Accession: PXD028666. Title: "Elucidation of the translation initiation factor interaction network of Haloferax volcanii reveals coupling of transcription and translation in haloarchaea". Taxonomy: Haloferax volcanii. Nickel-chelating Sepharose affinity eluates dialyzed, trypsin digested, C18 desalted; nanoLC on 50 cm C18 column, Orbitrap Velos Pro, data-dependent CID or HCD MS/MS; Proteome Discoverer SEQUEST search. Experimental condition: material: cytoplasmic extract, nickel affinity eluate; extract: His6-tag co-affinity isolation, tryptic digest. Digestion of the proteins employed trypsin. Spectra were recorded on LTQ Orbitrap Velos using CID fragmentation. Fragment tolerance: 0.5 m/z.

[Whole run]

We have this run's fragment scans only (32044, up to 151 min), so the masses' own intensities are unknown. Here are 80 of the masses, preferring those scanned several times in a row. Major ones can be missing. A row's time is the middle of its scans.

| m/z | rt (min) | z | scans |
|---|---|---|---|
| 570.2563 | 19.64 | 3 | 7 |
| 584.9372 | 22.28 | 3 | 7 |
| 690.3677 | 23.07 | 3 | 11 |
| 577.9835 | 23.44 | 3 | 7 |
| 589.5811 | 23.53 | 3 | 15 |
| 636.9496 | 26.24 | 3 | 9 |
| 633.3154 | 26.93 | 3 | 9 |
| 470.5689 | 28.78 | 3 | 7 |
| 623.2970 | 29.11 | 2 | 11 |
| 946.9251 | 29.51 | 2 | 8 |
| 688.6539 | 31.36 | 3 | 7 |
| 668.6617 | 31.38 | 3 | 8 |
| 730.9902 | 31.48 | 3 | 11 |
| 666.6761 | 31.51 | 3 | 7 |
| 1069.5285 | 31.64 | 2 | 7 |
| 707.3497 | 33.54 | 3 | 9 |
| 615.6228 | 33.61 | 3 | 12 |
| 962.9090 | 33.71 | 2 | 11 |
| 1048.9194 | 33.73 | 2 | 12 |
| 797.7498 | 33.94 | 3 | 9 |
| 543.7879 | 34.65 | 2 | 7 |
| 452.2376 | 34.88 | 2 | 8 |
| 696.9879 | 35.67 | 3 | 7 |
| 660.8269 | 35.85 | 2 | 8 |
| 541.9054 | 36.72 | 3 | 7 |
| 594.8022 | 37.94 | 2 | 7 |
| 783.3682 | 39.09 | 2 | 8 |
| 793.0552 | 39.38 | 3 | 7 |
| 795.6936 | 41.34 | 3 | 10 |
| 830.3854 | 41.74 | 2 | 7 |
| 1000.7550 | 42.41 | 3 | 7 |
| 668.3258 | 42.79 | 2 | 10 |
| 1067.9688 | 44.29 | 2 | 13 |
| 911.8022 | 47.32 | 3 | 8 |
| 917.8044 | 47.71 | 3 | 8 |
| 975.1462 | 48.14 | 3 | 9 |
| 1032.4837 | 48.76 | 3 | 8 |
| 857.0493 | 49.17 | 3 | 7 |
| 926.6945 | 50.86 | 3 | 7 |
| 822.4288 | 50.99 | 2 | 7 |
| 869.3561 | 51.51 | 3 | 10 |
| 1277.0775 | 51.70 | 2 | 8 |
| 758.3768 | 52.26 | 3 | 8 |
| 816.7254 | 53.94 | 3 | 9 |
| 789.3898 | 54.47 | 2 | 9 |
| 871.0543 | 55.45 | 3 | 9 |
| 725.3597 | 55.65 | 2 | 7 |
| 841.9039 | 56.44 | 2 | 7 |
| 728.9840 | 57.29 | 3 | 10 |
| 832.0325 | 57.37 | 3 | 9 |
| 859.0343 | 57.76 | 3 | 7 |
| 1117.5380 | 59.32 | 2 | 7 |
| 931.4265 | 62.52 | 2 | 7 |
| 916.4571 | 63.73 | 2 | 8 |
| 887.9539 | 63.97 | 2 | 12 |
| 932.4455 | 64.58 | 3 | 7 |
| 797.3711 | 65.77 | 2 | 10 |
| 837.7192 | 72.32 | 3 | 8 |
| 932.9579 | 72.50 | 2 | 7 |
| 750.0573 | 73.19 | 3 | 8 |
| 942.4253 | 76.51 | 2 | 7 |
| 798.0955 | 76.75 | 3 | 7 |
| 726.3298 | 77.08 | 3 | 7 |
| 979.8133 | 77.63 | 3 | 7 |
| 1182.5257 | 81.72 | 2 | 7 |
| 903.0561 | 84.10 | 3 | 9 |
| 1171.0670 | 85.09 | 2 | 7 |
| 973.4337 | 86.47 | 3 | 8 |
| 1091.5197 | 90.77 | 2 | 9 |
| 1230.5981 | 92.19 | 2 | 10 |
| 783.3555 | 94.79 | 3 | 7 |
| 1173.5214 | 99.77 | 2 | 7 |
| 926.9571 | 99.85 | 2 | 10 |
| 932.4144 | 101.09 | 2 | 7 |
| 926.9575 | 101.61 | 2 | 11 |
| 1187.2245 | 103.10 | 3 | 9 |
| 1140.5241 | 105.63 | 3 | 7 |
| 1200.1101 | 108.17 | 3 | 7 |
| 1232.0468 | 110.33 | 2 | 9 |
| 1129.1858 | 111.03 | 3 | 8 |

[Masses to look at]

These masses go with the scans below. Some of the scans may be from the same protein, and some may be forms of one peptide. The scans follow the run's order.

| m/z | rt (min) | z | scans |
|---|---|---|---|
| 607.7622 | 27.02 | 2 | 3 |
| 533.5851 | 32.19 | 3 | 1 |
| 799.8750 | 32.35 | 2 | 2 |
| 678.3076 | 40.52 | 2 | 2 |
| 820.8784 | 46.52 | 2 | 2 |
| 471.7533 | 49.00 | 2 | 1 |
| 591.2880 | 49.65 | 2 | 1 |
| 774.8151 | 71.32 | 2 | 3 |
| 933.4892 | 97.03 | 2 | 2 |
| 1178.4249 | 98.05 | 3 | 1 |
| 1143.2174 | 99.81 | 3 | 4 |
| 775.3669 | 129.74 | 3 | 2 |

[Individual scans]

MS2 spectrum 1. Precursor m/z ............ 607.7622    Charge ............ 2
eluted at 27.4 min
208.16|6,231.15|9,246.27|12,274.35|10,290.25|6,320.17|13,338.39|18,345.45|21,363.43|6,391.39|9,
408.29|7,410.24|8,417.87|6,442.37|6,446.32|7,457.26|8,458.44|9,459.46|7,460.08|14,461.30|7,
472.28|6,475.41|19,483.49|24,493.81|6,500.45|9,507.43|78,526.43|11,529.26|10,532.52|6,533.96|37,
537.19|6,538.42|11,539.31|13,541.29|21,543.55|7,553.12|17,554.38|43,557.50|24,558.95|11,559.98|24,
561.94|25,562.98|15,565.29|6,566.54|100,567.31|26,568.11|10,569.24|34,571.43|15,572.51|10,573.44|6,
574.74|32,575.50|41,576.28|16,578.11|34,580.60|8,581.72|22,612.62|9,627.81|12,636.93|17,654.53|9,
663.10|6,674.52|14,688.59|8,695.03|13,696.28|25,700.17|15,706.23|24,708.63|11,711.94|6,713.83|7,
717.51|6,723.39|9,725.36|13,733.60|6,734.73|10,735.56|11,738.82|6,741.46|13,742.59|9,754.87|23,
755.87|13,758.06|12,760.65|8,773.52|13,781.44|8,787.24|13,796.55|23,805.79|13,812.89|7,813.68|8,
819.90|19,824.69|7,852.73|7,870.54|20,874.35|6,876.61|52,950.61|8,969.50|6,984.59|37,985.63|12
Suggested sequence: not identified

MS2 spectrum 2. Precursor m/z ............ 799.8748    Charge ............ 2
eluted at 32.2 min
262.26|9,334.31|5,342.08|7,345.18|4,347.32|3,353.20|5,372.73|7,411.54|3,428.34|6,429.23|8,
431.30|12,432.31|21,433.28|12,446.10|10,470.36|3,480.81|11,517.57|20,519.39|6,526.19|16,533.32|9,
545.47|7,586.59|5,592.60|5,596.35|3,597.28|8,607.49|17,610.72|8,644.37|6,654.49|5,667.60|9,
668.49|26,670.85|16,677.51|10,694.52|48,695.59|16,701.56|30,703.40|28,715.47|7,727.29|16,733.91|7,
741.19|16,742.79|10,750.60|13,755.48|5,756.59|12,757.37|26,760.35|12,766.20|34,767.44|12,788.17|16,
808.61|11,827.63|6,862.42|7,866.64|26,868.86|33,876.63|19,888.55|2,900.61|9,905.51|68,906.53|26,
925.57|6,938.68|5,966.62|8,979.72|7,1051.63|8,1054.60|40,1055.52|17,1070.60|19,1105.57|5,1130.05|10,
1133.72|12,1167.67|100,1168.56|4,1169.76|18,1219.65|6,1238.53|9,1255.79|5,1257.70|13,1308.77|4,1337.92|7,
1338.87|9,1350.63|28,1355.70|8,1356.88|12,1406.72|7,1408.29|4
Suggested sequence: SRTAESTGDFDAVSR, probability 99%
Protein: 3,4-dihydroxy-2-butanone 4-phosphate synthase (ribB, A0A6C0USU2)
Annotated peaks: y2 at 262.26, b3 at 345.18, y4 at 432.31, b5 at 545.47, y11^2 at 592.60, y6-17 at 677.51, y6 at 694.52, y6 M+1 at 695.59, b7-18 at 715.47, y14^2 at 756.59, y8 at 866.64, b9-17 at 888.55, b9 at 905.51, b9 M+1 at 906.53, y10 at 1054.60, y10 M+1 at 1055.52, b11 at 1167.67, b11 M+1 at 1168.56, b12 at 1238.53, y13 at 1355.70, b14-18 at 1406.72

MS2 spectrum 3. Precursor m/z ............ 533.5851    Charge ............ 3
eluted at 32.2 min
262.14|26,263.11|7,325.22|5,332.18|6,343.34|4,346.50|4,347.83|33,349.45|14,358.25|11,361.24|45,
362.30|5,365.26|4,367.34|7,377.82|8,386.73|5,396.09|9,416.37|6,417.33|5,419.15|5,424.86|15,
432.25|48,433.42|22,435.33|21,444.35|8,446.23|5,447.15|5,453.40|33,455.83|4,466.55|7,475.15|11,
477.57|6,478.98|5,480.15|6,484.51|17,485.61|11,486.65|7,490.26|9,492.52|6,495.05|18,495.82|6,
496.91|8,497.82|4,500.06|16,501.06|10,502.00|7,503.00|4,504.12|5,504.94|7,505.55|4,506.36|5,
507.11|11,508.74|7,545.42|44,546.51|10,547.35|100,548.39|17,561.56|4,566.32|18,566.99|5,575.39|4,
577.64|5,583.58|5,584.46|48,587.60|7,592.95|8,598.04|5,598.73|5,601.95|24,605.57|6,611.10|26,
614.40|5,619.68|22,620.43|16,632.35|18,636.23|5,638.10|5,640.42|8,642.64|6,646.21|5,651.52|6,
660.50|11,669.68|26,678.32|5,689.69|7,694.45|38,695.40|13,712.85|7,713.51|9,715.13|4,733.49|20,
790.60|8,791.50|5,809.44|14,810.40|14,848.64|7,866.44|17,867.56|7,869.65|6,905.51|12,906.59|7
The same neutral mass as scan 2, at another charge and at about the same time. The peaks in common include scan 2's b5, b9, y2, y4, y6 and y8.
Suggested sequence: SRTAESTGDFDAVSR, probability 99%
Protein: 3,4-dihydroxy-2-butanone 4-phosphate synthase (ribB, A0A6C0USU2)
Annotated peaks: y2 at 262.14, y6^2 at 347.83, b7-18^2 at 358.25, y3 at 361.24, y3 M+1 at 362.30, y4 at 432.25, b9^2 at 453.40, y9^2 at 484.51, b5 at 545.42, b5 M+1 at 546.51, y5 at 547.35, y5 M+1 at 548.39, b11^2 at 584.46, b6 at 632.35, b13-18^2 at 660.50, y13^2 at 678.32, y6 at 694.45, y6 M+1 at 695.40, b7 at 733.49, y7 at 809.44, y8 at 866.44, y8 M+1 at 867.56, b9 at 905.51, b9 M+1 at 906.59

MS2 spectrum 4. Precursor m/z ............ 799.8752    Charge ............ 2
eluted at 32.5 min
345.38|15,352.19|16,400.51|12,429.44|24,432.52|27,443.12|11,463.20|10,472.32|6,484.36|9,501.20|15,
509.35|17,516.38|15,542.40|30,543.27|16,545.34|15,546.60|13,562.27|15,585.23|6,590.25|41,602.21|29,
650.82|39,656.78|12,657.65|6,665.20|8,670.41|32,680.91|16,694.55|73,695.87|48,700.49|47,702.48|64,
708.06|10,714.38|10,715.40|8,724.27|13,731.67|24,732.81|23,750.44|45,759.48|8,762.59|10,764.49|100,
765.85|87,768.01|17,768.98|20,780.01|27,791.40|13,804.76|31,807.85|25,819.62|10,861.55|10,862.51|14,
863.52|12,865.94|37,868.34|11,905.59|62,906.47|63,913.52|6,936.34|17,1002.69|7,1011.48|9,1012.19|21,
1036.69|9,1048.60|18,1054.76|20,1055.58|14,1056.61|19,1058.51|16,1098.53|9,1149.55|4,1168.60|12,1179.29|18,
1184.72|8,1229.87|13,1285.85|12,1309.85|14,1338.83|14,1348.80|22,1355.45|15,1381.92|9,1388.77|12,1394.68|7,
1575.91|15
The same precursor as scan 2 and at about the same time. Recurring here: scan 2's b3, b5, b9, y4, y6 and y10.
Suggested sequence: SRTAESTGDFDAVSR, probability 90%
Protein: 3,4-dihydroxy-2-butanone 4-phosphate synthase (ribB, A0A6C0USU2)
Annotated peaks: b3 at 345.38, y4 at 432.52, y9^2 at 484.36, b5 at 545.34, y6 at 694.55, b9 at 905.59, y10-18 at 1036.69, y10 at 1054.76, y10 M+1 at 1055.58, b11-18 at 1149.55, y13-17 at 1338.83

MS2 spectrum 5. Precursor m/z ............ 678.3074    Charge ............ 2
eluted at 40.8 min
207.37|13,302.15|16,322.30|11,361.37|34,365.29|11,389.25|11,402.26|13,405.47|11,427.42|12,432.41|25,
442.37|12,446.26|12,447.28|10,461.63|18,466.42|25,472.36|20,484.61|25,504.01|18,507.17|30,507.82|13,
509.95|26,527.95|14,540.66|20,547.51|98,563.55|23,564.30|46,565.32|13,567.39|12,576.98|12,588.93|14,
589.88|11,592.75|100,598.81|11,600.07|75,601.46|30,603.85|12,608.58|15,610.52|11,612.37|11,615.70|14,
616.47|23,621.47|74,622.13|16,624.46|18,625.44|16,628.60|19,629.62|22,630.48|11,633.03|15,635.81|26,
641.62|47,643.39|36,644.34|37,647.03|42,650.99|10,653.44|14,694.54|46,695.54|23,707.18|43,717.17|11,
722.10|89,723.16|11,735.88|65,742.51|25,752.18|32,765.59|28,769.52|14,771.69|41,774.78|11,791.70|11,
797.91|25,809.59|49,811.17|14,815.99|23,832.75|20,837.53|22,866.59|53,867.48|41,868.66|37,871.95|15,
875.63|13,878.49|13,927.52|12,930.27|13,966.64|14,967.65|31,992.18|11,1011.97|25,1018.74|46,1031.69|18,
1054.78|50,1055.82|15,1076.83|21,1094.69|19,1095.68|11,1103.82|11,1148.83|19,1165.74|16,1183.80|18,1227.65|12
Compared with scan 3, this peptide measures about 243.13 Da lighter. Recurring here: that scan's y3, y4, y5, y6, y7, y8 and y9^2. Moved by the same mass: scan 3's b6 to 389.25 (b4 here).
Suggested sequence: TAESTGDFDAVSR, probability 99%
Protein: 3,4-dihydroxy-2-butanone 4-phosphate synthase (ribB, A0A6C0USU2)
Annotated peaks: y3 at 361.37, b4 at 389.25, y7^2 at 405.47, y4 at 432.41, b5-18 at 472.36, y9^2 at 484.61, y10^2 at 527.95, y5 at 547.51, y11^2 at 592.75, y6 at 694.54, y6 M+1 at 695.54, y7 at 809.59, y8 at 866.59, y9 at 967.65, y10 at 1054.78, y10 M+1 at 1055.82, b11 at 1094.69, b11 M+1 at 1095.68, y11-18 at 1165.74, y11 at 1183.80

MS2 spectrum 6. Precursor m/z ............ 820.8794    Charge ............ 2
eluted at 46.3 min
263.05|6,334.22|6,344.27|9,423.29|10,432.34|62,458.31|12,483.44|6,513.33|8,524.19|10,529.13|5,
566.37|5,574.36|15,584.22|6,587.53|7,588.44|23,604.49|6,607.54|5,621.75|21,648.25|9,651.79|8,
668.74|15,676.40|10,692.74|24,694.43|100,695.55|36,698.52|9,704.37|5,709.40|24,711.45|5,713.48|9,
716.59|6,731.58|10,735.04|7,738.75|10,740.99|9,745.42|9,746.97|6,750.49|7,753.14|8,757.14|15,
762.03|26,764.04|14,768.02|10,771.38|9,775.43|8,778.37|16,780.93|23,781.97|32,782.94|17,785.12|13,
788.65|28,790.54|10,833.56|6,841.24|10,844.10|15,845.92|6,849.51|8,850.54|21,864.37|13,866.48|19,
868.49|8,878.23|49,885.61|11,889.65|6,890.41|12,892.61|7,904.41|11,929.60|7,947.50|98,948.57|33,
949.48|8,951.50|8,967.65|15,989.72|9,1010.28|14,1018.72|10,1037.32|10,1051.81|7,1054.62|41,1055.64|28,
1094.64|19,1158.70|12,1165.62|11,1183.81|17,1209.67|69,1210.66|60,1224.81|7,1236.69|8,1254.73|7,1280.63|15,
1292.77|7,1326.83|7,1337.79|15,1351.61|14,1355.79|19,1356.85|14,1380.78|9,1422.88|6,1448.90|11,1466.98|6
Compared with scan 4, this peptide measures about 42.01 Da heavier. The peaks in common include that scan's y4, y6 and y10. Moved by the same mass: scan 4's b5 to 587.53, b9 to 947.50.
Suggested sequence: [+42.0106]-SRTAESTGDFDAVSR, probability 99%
Protein: 3,4-dihydroxy-2-butanone 4-phosphate synthase (ribB, A0A6C0USU2)
Annotated peaks: y3-17 at 344.27, y4 at 432.34, b4 at 458.31, b5 at 587.53, y6 at 694.43, y6 M+1 at 695.55, b7 at 775.43, y8-17 at 849.51, y8 at 866.48, b9-18 at 929.60, b9 at 947.50, b9 M+1 at 948.57, y9 at 967.65, y10 at 1054.62, y10 M+1 at 1055.64, b10 at 1094.64, y11-18 at 1165.62, b11 at 1209.67, b11 M+1 at 1210.66, y12-18 at 1236.69, y12 at 1254.73, b12 at 1280.63, y13 at 1355.79, y13 M+1 at 1356.85

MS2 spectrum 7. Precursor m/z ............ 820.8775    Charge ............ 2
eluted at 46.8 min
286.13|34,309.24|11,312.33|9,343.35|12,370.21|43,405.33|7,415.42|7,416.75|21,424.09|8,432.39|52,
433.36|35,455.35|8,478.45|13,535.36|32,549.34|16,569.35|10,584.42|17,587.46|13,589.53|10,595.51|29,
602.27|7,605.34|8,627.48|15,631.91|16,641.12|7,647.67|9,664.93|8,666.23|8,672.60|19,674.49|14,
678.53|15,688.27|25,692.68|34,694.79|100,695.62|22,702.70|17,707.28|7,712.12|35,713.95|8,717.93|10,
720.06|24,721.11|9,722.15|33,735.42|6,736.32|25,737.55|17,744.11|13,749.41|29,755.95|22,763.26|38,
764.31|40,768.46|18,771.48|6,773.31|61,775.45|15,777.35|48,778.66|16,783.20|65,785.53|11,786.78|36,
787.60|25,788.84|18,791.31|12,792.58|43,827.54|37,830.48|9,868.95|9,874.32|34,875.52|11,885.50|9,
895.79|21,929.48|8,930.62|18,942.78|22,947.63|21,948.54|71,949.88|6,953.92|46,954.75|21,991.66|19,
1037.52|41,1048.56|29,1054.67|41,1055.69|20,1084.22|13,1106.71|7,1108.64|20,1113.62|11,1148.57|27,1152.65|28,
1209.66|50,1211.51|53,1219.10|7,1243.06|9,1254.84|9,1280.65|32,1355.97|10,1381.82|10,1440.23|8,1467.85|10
The same precursor as scan 6 and at about the same time. Recurring here: scan 6's b5, b7, b9, b11, b12, y4 and y10.
Suggested sequence: [+42.0106]-SRTAESTGDFDAVSR, probability 99%
Protein: 3,4-dihydroxy-2-butanone 4-phosphate synthase (ribB, A0A6C0USU2)
Annotated peaks: b2 at 286.13, y3-18 at 343.35, b3-17 at 370.21, y7^2 at 405.33, y4-17 at 415.42, y4 at 432.39, b5-18 at 569.35, b5 at 587.46, b12^2 at 641.12, b6 at 674.49, y13^2 at 678.53, b7 at 775.45, b9-18 at 929.48, b9 at 947.63, y10 at 1054.67, y10 M+1 at 1055.69, b11 at 1209.66, b12 at 1280.65

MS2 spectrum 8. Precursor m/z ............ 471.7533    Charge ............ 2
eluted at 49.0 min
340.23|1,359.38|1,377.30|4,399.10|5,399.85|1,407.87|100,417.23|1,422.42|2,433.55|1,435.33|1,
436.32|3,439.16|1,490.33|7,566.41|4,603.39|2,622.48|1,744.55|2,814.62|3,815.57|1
Suggested sequence: GAPNLLSDR, probability 99%
Protein: 3,4-dihydroxy-2-butanone 4-phosphate synthase (ribB, A0A6C0USU2)
Annotated peaks: b4 at 340.23, y3 at 377.30, y7^2 at 407.87, b5-18 at 435.33, b5-17 at 436.32, y4 at 490.33, b6 at 566.41, y7 at 814.62, y7 M+1 at 815.57

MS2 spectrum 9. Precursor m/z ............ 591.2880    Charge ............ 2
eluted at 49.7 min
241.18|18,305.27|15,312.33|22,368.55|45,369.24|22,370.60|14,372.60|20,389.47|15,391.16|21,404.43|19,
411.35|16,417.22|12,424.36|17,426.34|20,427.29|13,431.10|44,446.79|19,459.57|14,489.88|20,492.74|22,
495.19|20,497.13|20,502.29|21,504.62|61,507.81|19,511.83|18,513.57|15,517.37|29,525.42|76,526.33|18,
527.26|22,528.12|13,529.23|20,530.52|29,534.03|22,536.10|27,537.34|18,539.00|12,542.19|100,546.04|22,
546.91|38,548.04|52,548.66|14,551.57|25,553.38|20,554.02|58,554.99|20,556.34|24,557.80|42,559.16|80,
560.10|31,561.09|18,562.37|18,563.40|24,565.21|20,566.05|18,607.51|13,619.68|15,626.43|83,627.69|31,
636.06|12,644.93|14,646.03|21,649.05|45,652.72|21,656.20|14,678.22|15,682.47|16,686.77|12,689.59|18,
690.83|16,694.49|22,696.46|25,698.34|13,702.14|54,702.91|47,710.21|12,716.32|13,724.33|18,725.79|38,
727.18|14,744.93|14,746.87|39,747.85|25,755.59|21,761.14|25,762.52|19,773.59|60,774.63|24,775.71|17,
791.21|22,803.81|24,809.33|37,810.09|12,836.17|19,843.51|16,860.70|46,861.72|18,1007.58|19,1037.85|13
Suggested sequence: SSFSFTVNHR, probability 99%
Protein: 3,4-dihydroxy-2-butanone 4-phosphate synthase (ribB, A0A6C0USU2)
Annotated peaks: y2 at 312.33, y3 at 426.34, y7^2 at 431.10, y8^2 or b9^2 at 504.62, y4 at 525.42, y4 M+1 at 526.33, y9^2 at 548.04, b5 at 556.34, y5 at 626.43, y6 at 773.59, y6 M+1 at 774.63, y7 at 860.70, y7 M+1 at 861.72, y8 or b9 at 1007.58

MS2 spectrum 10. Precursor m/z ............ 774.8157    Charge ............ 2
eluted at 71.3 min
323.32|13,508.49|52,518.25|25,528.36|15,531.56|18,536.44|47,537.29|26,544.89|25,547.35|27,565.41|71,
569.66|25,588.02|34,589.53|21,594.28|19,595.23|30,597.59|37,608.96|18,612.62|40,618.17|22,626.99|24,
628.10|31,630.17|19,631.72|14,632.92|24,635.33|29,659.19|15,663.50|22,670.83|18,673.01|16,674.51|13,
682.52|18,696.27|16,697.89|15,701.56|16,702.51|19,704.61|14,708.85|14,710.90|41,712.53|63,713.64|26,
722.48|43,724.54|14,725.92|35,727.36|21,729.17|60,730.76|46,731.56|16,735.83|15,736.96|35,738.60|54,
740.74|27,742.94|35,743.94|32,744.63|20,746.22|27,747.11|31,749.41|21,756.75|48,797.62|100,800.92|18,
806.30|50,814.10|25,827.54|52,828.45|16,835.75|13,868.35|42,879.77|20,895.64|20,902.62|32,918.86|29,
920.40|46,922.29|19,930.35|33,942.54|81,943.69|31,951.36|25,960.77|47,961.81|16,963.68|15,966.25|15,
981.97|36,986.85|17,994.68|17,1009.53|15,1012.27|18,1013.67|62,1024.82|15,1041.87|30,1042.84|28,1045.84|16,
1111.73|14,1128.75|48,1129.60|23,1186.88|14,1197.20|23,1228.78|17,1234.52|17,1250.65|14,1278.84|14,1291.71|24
Suggested sequence: AGEYDADDFGGEFR, probability 99%
Protein: 3,4-dihydroxy-2-butanone 4-phosphate synthase (ribB, A0A6C0USU2)
Annotated peaks: y4 at 508.49, b5 at 536.44, y5 at 565.41, y12^2 at 710.90, y6 at 712.53, y6 M+1 at 713.64, b7 at 722.48, y7 at 827.54, y7 M+1 at 828.45, y8 at 942.54, y8 M+1 at 943.69, y9 at 1013.67, y10 at 1128.75, y10 M+1 at 1129.60, y11 at 1291.71

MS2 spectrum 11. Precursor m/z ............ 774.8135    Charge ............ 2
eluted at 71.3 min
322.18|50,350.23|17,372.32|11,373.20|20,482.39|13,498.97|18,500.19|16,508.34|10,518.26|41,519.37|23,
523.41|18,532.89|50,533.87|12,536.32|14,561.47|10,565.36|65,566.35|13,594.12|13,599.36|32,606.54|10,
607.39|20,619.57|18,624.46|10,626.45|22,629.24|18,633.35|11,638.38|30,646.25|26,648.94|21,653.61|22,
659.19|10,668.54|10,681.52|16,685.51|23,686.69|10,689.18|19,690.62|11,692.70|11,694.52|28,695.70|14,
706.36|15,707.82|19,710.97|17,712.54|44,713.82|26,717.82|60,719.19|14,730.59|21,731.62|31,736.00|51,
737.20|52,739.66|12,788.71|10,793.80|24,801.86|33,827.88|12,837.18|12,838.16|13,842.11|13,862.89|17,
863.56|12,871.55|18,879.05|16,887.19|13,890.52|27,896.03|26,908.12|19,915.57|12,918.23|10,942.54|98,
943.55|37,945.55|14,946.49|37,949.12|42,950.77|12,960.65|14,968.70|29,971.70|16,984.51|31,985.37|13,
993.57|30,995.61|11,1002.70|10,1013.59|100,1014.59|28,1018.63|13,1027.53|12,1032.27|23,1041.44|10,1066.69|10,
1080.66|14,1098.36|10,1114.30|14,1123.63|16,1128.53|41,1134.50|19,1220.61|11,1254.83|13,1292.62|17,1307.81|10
Same precursor as scan 10 and at about the same time. The peaks in common include that scan's b5, y4, y5, y6, y8, y9, y10 and y12^2.
Suggested sequence: AGEYDADDFGGEFR, probability 99%
Protein: 3,4-dihydroxy-2-butanone 4-phosphate synthase (ribB, A0A6C0USU2)
Annotated peaks: y2 at 322.18, y4 at 508.34, b5-18 at 518.26, b5 at 536.32, y5 at 565.36, y5 M+1 at 566.35, b6 at 607.39, y12^2 at 710.97, y6 at 712.54, y13^2 at 739.66, y8 at 942.54, y8 M+1 at 943.55, b9 at 984.51, b9 M+1 at 985.37, y9 at 1013.59, y9 M+1 at 1014.59, b10 at 1041.44, y10 at 1128.53

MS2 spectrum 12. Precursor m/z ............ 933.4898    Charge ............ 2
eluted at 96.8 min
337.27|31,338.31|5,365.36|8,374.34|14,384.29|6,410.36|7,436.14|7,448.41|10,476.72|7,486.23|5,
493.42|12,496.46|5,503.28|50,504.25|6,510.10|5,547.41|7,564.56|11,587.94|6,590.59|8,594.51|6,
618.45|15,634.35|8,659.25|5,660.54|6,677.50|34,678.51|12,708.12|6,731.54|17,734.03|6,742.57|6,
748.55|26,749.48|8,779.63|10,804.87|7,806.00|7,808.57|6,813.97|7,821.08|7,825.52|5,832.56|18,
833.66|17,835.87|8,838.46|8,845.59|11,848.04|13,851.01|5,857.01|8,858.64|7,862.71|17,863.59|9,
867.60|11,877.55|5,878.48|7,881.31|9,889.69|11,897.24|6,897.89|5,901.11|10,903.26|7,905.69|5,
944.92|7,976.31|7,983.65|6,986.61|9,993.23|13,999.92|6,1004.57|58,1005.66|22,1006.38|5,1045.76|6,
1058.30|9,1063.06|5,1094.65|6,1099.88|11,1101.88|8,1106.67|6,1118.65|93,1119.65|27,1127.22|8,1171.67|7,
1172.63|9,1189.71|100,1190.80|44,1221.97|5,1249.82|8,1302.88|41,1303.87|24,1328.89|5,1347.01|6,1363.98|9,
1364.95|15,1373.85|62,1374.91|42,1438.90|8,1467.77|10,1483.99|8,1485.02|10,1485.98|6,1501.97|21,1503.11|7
Suggested sequence: unassigned

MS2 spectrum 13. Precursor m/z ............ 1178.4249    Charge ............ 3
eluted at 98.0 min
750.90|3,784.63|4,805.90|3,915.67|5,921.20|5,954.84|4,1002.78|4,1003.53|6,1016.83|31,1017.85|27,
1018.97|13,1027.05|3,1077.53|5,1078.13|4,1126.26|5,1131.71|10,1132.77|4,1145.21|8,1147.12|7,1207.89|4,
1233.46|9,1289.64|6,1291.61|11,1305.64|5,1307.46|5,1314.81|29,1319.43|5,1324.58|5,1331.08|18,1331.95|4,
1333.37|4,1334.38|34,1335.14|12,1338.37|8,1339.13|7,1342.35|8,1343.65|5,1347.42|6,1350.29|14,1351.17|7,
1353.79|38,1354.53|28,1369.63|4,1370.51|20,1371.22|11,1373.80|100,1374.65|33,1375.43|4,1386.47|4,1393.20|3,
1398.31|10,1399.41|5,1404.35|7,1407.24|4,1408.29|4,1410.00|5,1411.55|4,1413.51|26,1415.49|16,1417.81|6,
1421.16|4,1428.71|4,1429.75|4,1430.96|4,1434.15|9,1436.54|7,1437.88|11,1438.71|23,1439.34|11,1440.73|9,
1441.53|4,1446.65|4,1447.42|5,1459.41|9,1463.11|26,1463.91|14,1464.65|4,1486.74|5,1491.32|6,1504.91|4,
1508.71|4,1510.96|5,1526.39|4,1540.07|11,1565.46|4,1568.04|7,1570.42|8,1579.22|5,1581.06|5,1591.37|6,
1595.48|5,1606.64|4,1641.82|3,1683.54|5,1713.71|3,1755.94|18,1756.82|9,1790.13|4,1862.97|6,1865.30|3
Suggested sequence: unknown

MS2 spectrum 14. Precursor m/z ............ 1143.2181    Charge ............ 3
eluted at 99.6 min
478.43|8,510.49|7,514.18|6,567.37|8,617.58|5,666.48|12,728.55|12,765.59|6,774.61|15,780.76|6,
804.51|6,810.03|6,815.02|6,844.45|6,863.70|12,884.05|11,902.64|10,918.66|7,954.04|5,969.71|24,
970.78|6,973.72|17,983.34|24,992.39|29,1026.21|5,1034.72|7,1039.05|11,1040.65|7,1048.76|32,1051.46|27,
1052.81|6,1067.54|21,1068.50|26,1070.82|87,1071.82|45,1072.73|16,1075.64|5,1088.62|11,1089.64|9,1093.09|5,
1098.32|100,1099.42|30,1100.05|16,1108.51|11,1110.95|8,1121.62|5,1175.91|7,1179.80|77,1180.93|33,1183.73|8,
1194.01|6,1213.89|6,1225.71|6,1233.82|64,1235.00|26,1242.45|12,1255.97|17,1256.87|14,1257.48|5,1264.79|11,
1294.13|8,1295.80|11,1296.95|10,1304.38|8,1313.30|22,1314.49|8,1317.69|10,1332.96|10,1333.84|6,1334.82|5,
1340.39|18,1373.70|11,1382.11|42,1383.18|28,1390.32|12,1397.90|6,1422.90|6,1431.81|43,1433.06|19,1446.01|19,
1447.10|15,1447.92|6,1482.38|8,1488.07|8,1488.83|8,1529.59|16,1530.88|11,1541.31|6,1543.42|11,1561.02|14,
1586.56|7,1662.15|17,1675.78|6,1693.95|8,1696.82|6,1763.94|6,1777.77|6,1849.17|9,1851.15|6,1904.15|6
Suggested sequence: AGEPVLVHDFDDREGETDLVYPAGAVGSADVAR, probability 99%
Protein: 3,4-dihydroxy-2-butanone 4-phosphate synthase (ribB, A0A6C0USU2)
Annotated peaks: b7 at 666.48, y8 at 774.61, b16^2 at 884.05, y10 at 902.64, b9 at 918.66, y11 at 973.72, b18-18^2 at 983.34, b18^2 or y28^3 at 992.39, b19^2 at 1048.76, y12-18 at 1052.81, y12 at 1070.82, y12 M+1 at 1071.82, b20^2 at 1098.32, b21^2 at 1179.80, y13 at 1233.82, y13 M+1 at 1235.00, y24^2 at 1255.97, b12 at 1295.80, b12 M+1 at 1296.95, y25-18^2 at 1304.38, y25^2 at 1313.30, y14 at 1332.96, y14 M+1 at 1333.84, y26^2 at 1382.11, y15 at 1446.01, y15 M+1 at 1447.10, y28^2 at 1488.07, y16 at 1561.02, y17 at 1662.15

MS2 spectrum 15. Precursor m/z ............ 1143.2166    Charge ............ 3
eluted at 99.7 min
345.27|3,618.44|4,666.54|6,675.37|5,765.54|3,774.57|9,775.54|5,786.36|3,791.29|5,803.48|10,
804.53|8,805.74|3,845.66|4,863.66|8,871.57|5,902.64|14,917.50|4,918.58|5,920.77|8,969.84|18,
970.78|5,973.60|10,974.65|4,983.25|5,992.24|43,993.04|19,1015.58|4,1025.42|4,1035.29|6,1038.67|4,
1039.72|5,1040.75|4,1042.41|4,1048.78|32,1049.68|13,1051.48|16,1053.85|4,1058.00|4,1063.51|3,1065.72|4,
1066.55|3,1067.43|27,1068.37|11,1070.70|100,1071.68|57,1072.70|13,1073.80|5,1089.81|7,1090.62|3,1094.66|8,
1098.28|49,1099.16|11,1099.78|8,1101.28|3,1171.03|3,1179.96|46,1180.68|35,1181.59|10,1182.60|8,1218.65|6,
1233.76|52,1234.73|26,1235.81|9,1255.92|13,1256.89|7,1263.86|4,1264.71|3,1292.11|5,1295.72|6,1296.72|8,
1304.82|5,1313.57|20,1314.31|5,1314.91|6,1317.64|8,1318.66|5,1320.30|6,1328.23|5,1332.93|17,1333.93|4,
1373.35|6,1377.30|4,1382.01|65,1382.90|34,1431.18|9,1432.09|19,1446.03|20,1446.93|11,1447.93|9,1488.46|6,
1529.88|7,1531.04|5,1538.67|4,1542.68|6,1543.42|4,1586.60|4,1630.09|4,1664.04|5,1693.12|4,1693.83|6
Same precursor as scan 14 and at about the same time. Shared peaks include that scan's y11, y12, y13, y14, y15, y24^2, y25^2 and y26^2.
Suggested sequence: AGEPVLVHDFDDREGETDLVYPAGAVGSADVAR, probability 99%
Protein: 3,4-dihydroxy-2-butanone 4-phosphate synthase (ribB, A0A6C0USU2)
Annotated peaks: y3 at 345.27, y6 at 618.44, b7 at 666.54, y8 at 774.57, b8 at 803.48, y9 at 845.66, y10 at 902.64, b9 at 918.58, y11 at 973.60, y11 M+1 at 974.65, b18^2 at 992.24, b19^2 at 1048.78, b10 at 1065.72, y21^2 at 1067.43, y12 at 1070.70, y12 M+1 at 1071.68, b20^2 at 1098.28, b21^2 at 1179.96, b11 at 1180.68, b11 M+1 at 1181.59, y13 at 1233.76, y13 M+1 at 1234.73, y24^2 at 1255.92, b23^2 at 1263.86, b12 at 1295.72, y25^2 at 1313.57, y14 at 1332.93, y14 M+1 at 1333.93, b26^2 at 1377.30, y26^2 at 1382.01, y27^2 at 1431.18, y15 at 1446.03, y15 M+1 at 1446.93

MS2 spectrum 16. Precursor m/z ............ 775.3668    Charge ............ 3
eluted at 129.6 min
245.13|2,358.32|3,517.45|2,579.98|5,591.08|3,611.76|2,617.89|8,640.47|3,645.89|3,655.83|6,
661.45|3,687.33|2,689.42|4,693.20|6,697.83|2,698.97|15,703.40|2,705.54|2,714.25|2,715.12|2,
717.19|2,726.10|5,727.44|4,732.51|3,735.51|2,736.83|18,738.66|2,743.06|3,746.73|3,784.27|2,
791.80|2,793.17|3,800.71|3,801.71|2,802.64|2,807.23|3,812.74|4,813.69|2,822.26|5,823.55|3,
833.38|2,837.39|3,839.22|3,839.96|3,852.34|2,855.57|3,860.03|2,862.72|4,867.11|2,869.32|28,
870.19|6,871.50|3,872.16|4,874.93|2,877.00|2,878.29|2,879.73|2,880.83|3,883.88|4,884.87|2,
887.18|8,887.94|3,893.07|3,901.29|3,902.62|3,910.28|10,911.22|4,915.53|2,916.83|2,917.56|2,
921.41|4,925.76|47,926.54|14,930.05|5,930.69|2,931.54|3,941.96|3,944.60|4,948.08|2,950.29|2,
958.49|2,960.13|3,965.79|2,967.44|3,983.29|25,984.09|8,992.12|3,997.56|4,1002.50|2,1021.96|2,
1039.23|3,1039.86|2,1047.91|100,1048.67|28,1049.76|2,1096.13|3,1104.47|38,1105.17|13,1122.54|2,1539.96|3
Suggested sequence: DYADRHGFAFVDGDGLIDELV, probability 99%
Protein: 3,4-dihydroxy-2-butanone 4-phosphate synthase (ribB, A0A6C0USU2)
Annotated peaks: b11^2 at 640.47, b12^2 at 697.83, b19^3 at 698.97, b20^3 or y20^3 at 736.83, b16^2 at 869.32, b17^2 at 925.76, b18^2 at 983.29, b19^2 at 1047.91, b20^2 at 1104.47, y20^2 at 1105.17

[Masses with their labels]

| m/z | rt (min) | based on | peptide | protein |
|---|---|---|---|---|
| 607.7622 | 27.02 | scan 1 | not assigned | - |
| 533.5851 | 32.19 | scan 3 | SRTAESTGDFDAVSR | ribB |
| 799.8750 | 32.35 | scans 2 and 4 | SRTAESTGDFDAVSR | ribB |
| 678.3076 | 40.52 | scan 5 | TAESTGDFDAVSR | ribB |
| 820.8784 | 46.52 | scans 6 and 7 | [+42.0106]-SRTAESTGDFDAVSR | ribB |
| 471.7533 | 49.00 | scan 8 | GAPNLLSDR | ribB |
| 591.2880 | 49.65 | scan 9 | SSFSFTVNHR | ribB |
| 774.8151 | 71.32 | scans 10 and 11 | AGEYDADDFGGEFR | ribB |
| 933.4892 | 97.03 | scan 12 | not assigned | - |
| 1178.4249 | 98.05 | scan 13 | not assigned | - |
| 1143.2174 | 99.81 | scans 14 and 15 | AGEPVLVHDFDDREGETDLVYPAGAVGSADVAR | ribB |
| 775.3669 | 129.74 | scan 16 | DYADRHGFAFVDGDGLIDELV | ribB |

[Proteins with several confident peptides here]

- Scans 2, 3, 4, 5, 6, 7, 8, 9, 10, 11, 14, 15 and 16: 7 peptides of 3,4-dihydroxy-2-butanone 4-phosphate synthase (ribB, A0A6C0USU2). These scans cover residues 2-16, 23-55, 101-110, 137-150, 160-168 and 209-229 of its 229 residues.